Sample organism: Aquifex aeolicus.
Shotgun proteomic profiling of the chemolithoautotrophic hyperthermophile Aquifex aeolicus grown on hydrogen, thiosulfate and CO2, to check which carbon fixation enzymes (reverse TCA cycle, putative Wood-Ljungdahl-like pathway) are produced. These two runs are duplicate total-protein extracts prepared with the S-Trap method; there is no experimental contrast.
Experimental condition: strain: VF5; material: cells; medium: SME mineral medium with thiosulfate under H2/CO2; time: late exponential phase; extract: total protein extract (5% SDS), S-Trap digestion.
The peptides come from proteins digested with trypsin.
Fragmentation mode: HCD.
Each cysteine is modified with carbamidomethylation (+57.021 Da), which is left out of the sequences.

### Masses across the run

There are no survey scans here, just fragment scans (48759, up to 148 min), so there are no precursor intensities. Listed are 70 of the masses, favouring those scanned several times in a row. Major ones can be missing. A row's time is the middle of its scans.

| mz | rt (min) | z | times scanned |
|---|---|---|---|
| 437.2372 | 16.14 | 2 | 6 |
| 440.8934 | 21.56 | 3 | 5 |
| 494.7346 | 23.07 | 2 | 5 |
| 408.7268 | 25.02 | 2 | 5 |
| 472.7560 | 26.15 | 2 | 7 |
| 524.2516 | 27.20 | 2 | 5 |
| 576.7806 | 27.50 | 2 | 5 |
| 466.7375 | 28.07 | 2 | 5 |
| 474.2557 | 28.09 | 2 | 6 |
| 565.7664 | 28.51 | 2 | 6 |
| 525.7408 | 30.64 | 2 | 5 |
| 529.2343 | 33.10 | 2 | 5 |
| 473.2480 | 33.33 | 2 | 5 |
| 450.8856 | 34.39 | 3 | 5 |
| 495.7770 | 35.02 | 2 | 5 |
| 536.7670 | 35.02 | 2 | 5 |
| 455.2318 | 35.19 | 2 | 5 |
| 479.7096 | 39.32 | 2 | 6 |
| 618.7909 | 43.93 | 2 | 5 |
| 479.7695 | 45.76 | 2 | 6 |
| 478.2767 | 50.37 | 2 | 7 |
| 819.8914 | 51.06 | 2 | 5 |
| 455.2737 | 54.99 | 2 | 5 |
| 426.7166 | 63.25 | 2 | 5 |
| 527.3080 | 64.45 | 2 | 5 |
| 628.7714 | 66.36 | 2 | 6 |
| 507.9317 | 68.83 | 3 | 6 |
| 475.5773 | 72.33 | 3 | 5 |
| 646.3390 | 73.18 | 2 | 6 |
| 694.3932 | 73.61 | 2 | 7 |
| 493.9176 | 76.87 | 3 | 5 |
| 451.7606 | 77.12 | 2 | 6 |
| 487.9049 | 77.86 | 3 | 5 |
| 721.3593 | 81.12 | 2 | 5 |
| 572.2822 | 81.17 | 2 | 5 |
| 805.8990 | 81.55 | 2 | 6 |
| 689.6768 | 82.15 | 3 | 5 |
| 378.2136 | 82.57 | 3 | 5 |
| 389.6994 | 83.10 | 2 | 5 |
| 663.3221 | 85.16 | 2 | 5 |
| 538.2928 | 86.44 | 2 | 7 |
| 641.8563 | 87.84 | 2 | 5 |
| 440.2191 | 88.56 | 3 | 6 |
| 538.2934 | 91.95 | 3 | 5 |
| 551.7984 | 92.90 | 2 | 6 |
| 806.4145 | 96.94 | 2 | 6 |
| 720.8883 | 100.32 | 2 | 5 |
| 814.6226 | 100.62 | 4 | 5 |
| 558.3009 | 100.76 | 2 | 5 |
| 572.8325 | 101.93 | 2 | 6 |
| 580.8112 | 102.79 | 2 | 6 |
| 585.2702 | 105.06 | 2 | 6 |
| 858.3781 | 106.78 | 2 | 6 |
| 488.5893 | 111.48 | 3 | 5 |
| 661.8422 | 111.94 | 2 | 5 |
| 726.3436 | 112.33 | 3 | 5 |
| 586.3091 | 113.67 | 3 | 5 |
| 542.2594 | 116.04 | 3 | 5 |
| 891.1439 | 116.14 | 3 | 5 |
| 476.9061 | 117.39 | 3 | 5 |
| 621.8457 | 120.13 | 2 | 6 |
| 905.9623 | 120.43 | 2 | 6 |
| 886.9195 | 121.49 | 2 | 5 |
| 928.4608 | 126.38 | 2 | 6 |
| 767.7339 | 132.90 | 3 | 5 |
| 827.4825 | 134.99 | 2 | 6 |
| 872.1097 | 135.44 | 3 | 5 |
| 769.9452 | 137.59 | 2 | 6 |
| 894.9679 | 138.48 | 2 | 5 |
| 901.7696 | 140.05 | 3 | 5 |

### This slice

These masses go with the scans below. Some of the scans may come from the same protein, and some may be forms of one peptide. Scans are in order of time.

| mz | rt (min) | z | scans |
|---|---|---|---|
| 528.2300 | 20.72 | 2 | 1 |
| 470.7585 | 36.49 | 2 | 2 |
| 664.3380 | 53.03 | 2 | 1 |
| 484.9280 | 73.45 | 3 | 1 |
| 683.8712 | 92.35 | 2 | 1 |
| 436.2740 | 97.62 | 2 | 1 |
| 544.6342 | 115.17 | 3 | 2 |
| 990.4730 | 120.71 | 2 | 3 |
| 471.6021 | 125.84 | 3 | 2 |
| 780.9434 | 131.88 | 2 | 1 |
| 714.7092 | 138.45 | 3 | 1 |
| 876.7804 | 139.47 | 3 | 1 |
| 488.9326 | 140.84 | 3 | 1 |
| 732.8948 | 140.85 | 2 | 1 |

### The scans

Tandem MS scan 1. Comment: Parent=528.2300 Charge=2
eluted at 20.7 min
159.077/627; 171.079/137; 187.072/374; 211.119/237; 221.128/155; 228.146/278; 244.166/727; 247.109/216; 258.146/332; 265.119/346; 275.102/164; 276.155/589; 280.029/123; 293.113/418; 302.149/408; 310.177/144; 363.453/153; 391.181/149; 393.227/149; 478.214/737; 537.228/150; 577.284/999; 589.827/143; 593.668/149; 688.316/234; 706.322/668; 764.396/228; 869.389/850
Explained peaks: 276.155 -> y2; 391.181 -> y3; 478.214 -> y4; 577.284 -> y5; 706.322 -> y6; 869.389 -> y7; 187.072 -> b2; 258.146 -> y2-H2O; 688.316 -> y6-H2O; 159.077 -> a2; 265.119 -> internal EY-CO; 275.102 -> internal EY-H2O; 293.113 -> internal EY
Candidate: GEYEVSDEK
Estimated confidence: 99%
Source protein: Anti sigma factor FlgM (flgM, O66683)

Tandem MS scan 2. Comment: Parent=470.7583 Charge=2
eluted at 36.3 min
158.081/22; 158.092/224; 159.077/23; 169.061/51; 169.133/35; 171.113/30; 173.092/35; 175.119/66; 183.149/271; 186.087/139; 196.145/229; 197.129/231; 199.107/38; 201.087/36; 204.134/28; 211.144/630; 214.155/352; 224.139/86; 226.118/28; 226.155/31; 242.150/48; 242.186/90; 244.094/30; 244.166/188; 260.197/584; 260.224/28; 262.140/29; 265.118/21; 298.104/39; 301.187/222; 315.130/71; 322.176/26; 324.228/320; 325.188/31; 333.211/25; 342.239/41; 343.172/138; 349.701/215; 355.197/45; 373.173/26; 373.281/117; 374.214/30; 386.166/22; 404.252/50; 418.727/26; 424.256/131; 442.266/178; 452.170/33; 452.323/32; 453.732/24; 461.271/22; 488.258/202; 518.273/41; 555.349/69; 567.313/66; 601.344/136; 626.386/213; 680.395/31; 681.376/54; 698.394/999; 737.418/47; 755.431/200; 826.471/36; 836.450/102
Explained peaks: 244.166 -> y2; 442.266 -> y4; 555.349 -> y5; 626.386 -> y6; 755.431 -> y7; 826.471 -> y8; 186.087 -> b2; 315.130 -> b3; 386.166 -> b4; 226.155 -> y2-H2O; 424.256 -> y4-H2O; 737.418 -> y7-H2O; 169.061 -> b2-NH3; 298.104 -> b3-NH3; 158.092 -> a2
Candidate: NAEALPTPK
Estimated confidence: 99%
Source protein: Transcriptional regulator (DegT/DnrJ/Eryc1 family) (degT, O67617)
Another precursor seems to contribute: QLPLNQAR, charge 2, m/z 470.27; its peaks: 175.119 -> y1; 242.150 -> b2; 374.214 -> y3; 488.258 -> y4; 601.344 -> y5; 698.394 -> y6

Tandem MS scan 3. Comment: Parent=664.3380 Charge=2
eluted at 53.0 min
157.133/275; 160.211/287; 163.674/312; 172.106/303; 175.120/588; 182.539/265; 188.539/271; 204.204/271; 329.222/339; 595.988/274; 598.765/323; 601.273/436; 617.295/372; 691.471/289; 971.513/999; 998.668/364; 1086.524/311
Explained peaks: none made
Candidate: unidentified

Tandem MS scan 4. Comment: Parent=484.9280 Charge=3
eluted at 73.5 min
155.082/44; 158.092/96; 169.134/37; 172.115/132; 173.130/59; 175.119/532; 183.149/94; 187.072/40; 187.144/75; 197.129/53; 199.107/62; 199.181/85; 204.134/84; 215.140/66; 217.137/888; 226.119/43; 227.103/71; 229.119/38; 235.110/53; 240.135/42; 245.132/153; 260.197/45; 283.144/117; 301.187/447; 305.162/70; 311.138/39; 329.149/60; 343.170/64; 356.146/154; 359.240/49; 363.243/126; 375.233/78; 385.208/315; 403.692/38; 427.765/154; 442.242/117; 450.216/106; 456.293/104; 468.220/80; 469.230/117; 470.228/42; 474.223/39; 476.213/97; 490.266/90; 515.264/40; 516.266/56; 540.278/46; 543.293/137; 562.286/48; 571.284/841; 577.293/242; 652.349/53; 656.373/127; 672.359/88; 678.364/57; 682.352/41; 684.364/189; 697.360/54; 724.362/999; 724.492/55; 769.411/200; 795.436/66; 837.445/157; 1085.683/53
Explained peaks: 204.134 -> y2; 301.187 -> y3; 672.359 -> y6; 769.411 -> y7; 385.208 -> y7++; 343.170 -> b3; 442.242 -> b4; 571.284 -> b5; 684.364 -> b6; 656.373 -> a6; 356.146 -> internal PEE; 469.230 -> internal EIPE
Candidate: RGEVEIPEEIPGK
Estimated confidence: 99%
Source protein: Ser/thr protein kinase (stpK, O66844)
Another precursor seems to contribute: MIFSDTVR, charge 2, m/z 484.75; its peaks: 175.119 -> y1; 245.132 -> b2; 375.233 -> y3; 490.266 -> y4; 577.293 -> y5; 724.362 -> y6; 837.445 -> y7

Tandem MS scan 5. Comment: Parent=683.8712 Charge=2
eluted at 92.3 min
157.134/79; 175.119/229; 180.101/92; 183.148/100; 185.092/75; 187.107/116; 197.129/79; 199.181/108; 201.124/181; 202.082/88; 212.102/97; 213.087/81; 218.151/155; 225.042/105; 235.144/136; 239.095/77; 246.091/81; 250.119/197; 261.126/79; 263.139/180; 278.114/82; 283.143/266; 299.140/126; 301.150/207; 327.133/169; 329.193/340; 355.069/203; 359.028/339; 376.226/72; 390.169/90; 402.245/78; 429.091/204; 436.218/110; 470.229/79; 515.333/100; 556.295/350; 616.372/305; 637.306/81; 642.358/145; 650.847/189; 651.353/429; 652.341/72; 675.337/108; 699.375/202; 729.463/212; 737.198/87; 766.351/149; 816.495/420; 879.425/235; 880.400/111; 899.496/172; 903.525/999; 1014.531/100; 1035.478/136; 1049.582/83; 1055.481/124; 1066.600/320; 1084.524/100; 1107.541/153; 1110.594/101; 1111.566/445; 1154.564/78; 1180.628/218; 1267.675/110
Explained peaks: 175.119 -> y1; 402.245 -> y3; 515.333 -> y4; 616.372 -> y5; 729.463 -> y6; 816.495 -> y7; 903.525 -> y8; 1066.600 -> y9; 1180.628 -> y10; 1267.675 -> y11; 187.107 -> b2; 301.150 -> b3; 283.143 -> b3-H2O
Candidate: VSNYSSLTLINR
Estimated confidence: 99%
Source protein: Organic solvent tolerance protein (ostA, O67097)

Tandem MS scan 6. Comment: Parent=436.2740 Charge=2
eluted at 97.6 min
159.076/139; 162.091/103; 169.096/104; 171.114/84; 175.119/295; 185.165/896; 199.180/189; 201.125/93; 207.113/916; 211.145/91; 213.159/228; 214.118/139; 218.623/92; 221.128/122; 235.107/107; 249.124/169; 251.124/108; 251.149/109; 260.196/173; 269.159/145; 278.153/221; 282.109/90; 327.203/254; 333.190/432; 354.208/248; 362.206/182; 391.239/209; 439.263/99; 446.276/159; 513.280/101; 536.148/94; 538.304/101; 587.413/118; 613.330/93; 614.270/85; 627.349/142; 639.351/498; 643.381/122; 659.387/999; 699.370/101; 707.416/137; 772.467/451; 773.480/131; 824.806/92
Explained peaks: 333.190 -> y2; 446.276 -> y3; 659.387 -> y6; 772.467 -> y7; 213.159 -> b2; 327.203 -> b4; 707.416 -> b7-H2O; 185.165 -> a2; 214.118 -> internal GGV
Candidate: VLGGVLWK
Estimated confidence: 98%
Source protein: Ser/thr protein kinase (stpK, O66844)

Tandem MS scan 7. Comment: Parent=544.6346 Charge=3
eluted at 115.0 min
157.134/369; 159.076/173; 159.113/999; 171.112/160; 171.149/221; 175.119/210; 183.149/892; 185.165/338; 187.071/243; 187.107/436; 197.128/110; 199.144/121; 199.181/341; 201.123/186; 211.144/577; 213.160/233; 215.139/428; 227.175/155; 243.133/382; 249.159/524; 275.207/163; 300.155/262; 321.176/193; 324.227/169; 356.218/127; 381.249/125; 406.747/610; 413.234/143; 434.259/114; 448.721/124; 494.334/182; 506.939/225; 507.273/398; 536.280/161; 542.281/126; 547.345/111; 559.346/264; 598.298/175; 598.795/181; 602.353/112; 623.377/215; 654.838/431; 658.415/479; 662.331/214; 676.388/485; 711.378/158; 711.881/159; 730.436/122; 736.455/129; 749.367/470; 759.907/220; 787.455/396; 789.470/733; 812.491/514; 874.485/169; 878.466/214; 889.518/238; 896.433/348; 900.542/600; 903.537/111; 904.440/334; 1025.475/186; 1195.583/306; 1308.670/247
Explained peaks: 275.207 -> y2; 662.331 -> y5; 749.367 -> y6; 896.433 -> y7; 448.721 -> y7++; 1025.475 -> y8; 1195.583 -> y10; 598.298 -> y10++; 1308.670 -> y11; 654.838 -> y11++; 711.378 -> y12++; 759.907 -> y13++; 506.939 -> y13+++; 211.144 -> b2; 324.227 -> b3; 494.334 -> b5; 736.455 -> b7; 183.149 -> a2; 381.249 -> internal PIIG; 623.377 -> internal PIIGLE; 507.273 -> y13+++ iso1; 598.795 -> y10++ iso1; 711.881 -> y12++ iso1
Candidate: IPIIGLEFSEEEKK
Estimated confidence: 99%
Source protein: Transcriptional regulator (DegT/DnrJ/Eryc1 family) (degT, O67617)
Another precursor seems to contribute: DAIIEIISSK, charge 2, m/z 544.81; its peaks: 187.071 -> b2; 300.155 -> b3; 321.176 -> y3; 434.259 -> y4; 542.281 -> b5; 547.345 -> y5; 676.388 -> y6; 789.470 -> y7

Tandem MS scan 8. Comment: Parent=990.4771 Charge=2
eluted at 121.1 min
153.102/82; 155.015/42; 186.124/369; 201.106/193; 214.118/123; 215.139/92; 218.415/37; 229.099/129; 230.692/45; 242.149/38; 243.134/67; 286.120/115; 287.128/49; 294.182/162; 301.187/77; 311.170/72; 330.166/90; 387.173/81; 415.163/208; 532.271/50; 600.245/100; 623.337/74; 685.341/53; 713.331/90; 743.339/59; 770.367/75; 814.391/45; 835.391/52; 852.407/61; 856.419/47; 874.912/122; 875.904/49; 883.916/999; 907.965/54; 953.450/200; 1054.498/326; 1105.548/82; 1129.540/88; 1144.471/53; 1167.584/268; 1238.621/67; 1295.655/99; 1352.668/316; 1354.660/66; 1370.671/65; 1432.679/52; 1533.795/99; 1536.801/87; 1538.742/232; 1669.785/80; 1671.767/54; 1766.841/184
Explained peaks: 294.182 -> y2; 623.337 -> y5; 852.407 -> y7; 953.450 -> y8; 1054.498 -> y9; 1167.584 -> y10; 1238.621 -> y11; 1295.655 -> y12; 1352.668 -> y13; 1538.742 -> y15; 1669.785 -> y16; 835.391 -> y16++; 1766.841 -> y17; 883.916 -> y17++; 214.118 -> b2; 311.170 -> b3; 874.912 -> y17-H2O++; 186.124 -> a2; 201.106 -> internal PM-CO; 215.139 -> internal LT; 229.099 -> internal PM; 242.149 -> internal GAL; 286.120 -> internal PMG; 330.166 -> internal ESL; 415.163 -> internal PMGE
Candidate: NVPMGEGGALTTNDESLFK
Estimated confidence: 99%
Source protein: Transcriptional regulator (DegT/DnrJ/Eryc1 family) (degT, O67617)

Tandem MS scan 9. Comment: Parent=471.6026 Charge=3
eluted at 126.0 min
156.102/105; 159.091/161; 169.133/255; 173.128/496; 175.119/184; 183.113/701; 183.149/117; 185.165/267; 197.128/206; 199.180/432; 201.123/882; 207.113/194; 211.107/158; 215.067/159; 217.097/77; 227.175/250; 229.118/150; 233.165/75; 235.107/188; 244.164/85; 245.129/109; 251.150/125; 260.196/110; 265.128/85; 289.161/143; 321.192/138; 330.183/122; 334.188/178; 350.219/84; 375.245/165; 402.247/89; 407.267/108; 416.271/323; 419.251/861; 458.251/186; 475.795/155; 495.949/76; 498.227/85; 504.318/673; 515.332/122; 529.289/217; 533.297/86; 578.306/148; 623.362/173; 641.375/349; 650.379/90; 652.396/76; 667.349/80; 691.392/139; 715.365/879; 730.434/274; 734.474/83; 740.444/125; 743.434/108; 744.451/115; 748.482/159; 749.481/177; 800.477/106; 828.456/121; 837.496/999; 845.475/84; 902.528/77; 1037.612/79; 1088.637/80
Explained peaks: 260.196 -> y2; 407.267 -> y3; 504.318 -> y4; 641.375 -> y5; 321.192 -> y5++; 740.444 -> y6; 837.496 -> y7; 419.251 -> y7++; 475.795 -> y8++; 1037.612 -> y9; 229.118 -> b2; 211.107 -> b2-H2O; 201.123 -> a2; 334.188 -> internal PVH; 578.306 -> internal PVHPF; 691.392 -> internal PVHPFL
Candidate: EVFSIPVHPFLK
Estimated confidence: 99%
Source protein: Transcriptional regulator (DegT/DnrJ/Eryc1 family) (degT, O67617)

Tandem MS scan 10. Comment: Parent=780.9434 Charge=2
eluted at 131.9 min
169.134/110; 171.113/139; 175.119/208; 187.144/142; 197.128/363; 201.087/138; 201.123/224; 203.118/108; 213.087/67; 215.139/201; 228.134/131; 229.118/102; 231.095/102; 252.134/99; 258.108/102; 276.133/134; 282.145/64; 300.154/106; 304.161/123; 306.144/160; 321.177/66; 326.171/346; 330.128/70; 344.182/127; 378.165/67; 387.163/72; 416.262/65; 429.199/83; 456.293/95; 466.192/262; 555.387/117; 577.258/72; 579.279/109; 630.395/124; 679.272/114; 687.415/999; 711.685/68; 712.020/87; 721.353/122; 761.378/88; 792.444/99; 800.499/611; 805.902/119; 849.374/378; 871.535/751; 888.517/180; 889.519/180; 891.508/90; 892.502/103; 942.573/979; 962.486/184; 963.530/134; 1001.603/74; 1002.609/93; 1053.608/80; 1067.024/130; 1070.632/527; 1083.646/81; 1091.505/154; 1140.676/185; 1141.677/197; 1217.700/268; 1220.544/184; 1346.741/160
Explained peaks: 175.119 -> y1; 416.262 -> y3; 630.395 -> y5; 687.415 -> y6; 800.499 -> y7; 871.535 -> y8; 942.573 -> y9; 1070.632 -> y10; 1217.700 -> y11; 1346.741 -> y12; 215.139 -> b2; 344.182 -> b3; 761.378 -> b7; 1053.608 -> y10-NH3; 197.128 -> b2-H2O; 326.171 -> b3-H2O; 187.144 -> a2; 276.133 -> internal FQ; 378.165 -> internal TEF
Candidate: ITEFQAAIGTLQLR
Estimated confidence: 99%
Source protein: Transcriptional regulator (DegT/DnrJ/Eryc1 family) (degT, O67617)
Another precursor seems to contribute: GIGLEELGIEMDER, charge 2, m/z 780.88; its peaks: 171.113 -> b2; 228.134 -> b3; 304.161 -> y2; 679.272 -> y5; 849.374 -> y7; 1091.505 -> y9; 1220.544 -> y10

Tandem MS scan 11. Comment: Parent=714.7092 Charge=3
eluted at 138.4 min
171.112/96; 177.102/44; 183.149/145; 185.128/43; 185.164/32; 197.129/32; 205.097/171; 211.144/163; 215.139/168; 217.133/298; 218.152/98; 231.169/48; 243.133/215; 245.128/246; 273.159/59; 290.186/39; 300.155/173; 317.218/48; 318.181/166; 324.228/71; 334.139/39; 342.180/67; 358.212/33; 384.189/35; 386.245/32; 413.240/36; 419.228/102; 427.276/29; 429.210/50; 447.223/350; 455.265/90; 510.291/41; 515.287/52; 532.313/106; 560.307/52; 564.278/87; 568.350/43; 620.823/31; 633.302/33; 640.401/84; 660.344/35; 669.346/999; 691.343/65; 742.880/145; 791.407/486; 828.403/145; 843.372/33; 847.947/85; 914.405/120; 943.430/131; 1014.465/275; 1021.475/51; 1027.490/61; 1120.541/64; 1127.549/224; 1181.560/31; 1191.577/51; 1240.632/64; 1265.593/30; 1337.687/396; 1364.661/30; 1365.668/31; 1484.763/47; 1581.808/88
Explained peaks: none made
Candidate: no reliable match
Seems to contain ions of: FGIEIPFPIIADHNMEVAK, charge 3, m/z 714.37; its peaks: 205.097 -> b2; 218.152 -> y2; 317.218 -> y3; 318.181 -> b3; 447.223 -> b4; 560.307 -> b5; 691.343 -> y6; 828.403 -> y7; 943.430 -> y8; 1014.465 -> y9; 1127.549 -> y10; 1240.632 -> y11; 1337.687 -> y12; 1484.763 -> y13; 1581.808 -> y14

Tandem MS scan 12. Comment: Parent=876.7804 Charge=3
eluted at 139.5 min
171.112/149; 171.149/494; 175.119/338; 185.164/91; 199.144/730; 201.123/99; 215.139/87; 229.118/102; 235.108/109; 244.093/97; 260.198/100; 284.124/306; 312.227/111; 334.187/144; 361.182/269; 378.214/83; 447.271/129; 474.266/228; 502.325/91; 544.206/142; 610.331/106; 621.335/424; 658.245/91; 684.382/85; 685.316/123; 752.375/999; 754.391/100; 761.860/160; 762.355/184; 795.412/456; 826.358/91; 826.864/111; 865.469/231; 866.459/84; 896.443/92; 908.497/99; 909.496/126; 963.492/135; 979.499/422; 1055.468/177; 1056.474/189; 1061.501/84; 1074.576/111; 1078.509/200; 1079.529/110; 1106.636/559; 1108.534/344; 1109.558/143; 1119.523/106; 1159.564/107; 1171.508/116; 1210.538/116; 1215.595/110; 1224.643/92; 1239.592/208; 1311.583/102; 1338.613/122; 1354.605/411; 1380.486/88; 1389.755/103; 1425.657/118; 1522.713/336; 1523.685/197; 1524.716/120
Explained peaks: 175.119 -> y1; 361.182 -> y3; 474.266 -> y4; 621.335 -> y5; 752.375 -> y6; 865.469 -> y7; 979.499 -> y8; 1108.534 -> y9; 1239.592 -> y10; 1354.605 -> y11; 1425.657 -> y12; 1522.713 -> y13; 761.860 -> y13++; 1215.595 -> y21++; 199.144 -> b2; 312.227 -> b3; 1106.636 -> b10; 1389.755 -> b13; 171.149 -> a2; 244.093 -> internal EN; 284.124 -> internal PAD; 334.187 -> internal PVH; 447.271 -> internal IPVH; 544.206 -> internal PADME; 610.331 -> internal PVHLY; 658.245 -> internal PADMEN; 762.355 -> y13++ iso1
Candidate: VVIPVHLYGQPADMENIMFLADR
Estimated confidence: 99%
Source protein: Transcriptional regulator (DegT/DnrJ/Eryc1 family) (degT, O67617)

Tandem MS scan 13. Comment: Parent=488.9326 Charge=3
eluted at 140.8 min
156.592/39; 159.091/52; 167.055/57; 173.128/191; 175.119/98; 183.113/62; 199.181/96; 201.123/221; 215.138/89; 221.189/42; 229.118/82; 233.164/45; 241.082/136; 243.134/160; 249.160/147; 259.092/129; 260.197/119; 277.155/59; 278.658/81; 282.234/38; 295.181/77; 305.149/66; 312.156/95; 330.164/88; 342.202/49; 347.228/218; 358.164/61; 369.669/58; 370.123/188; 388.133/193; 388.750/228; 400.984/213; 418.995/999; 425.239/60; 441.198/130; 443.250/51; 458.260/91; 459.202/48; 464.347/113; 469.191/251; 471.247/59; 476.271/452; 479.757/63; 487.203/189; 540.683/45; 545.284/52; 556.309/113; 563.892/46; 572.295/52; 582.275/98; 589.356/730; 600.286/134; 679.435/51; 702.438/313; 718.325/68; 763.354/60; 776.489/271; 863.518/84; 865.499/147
Explained peaks: 260.197 -> y2; 347.228 -> y3; 476.271 -> y4; 589.356 -> y5; 295.181 -> y5++; 702.438 -> y6; 865.499 -> y7; 259.092 -> b2; 388.133 -> b3; 487.203 -> b4; 600.286 -> b5; 763.354 -> b6; 458.260 -> y4-H2O; 241.082 -> b2-H2O; 370.123 -> b3-H2O; 469.191 -> b4-H2O; 582.275 -> b5-H2O; 572.295 -> a5; 173.128 -> internal SL-CO; 183.113 -> internal SL-H2O; 201.123 -> internal SL; 215.138 -> internal IE-CO; 229.118 -> internal EV; 243.134 -> internal IE; 249.160 -> internal LY-CO; 277.155 -> internal LY; 312.156 -> internal IES-H2O; 330.164 -> internal IES; 342.202 -> internal EVL; 443.250 -> internal IIES; 471.247 -> internal EEVL
Candidate: EEEVLYIIESLK
Estimated confidence: 99%
Source protein: Transcriptional regulator (DegT/DnrJ/Eryc1 family) (degT, O67617)

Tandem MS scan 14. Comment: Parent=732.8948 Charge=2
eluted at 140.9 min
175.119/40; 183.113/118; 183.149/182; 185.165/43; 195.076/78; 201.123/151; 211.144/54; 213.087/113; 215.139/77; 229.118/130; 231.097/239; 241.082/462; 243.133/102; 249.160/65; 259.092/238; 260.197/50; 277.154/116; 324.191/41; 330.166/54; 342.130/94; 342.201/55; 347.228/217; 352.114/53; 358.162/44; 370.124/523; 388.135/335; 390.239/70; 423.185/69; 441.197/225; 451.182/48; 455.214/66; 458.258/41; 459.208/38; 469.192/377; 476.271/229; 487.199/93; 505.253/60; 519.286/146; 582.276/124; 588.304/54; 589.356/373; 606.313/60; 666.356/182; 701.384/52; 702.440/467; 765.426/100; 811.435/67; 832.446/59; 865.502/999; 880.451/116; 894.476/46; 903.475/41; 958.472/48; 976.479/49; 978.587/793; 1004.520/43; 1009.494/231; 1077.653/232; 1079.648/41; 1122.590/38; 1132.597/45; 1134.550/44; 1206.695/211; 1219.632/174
Same neutral mass as scan 13, in a different charge state and at about the same time. Recurring here: that scan's b3, b4, y2, y3, y4, y5, y6 and y7.
Explained peaks: 260.197 -> y2; 347.228 -> y3; 476.271 -> y4; 589.356 -> y5; 702.440 -> y6; 865.502 -> y7; 978.587 -> y8; 1077.653 -> y9; 1206.695 -> y10; 259.092 -> b2; 388.135 -> b3; 487.199 -> b4; 458.258 -> y4-H2O; 241.082 -> b2-H2O; 370.124 -> b3-H2O; 469.192 -> b4-H2O; 582.276 -> b5-H2O; 231.097 -> a2; 459.208 -> a4; 183.113 -> internal SL-H2O; 201.123 -> internal SL; 215.139 -> internal IE-CO; 229.118 -> internal EV; 243.133 -> internal IE; 249.160 -> internal LY-CO; 277.154 -> internal LY; 324.191 -> internal EVL-H2O; 330.166 -> internal IES; 342.201 -> internal EVL; 358.162 -> internal EEV; 390.239 -> internal LYI
Candidate: EEEVLYIIESLK
Estimated confidence: 99%
Source protein: Transcriptional regulator (DegT/DnrJ/Eryc1 family) (degT, O67617)

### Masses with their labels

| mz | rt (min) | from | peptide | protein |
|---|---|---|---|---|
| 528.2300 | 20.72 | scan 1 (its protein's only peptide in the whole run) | GEYEVSDEK | flgM (rests on one peptide) |
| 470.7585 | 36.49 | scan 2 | NAEALPTPK | degT |
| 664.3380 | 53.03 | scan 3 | unknown | - |
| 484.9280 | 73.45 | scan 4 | RGEVEIPEEIPGK | stpK |
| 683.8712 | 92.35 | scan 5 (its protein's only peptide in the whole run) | VSNYSSLTLINR | ostA (rests on one peptide) |
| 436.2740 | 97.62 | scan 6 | VLGGVLWK | stpK |
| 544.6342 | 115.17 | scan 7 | IPIIGLEFSEEEKK | degT |
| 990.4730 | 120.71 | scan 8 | NVPMGEGGALTTNDESLFK | degT |
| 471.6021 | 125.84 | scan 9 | EVFSIPVHPFLK | degT |
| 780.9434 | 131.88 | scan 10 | ITEFQAAIGTLQLR | degT |
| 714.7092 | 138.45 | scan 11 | unknown | - |
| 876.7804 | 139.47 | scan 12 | VVIPVHLYGQPADMENIMFLADR | degT |
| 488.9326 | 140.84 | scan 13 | EEEVLYIIESLK | degT |
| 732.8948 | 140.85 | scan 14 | EEEVLYIIESLK | degT |

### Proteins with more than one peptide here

- Scans 2, 7, 8, 9, 10, 12, 13 and 14: 7 peptides of Transcriptional regulator (DegT/DnrJ/Eryc1 family) (degT, O67617). These scans cover residues 3-16, 122-144, 182-200, 218-231, 305-313 and 320-343 of its 346 residues.
- Scans 4 and 6: 2 peptides of Ser/thr protein kinase (stpK, O66844). These scans cover residues 148-155 and 226-238 of its 271 residues.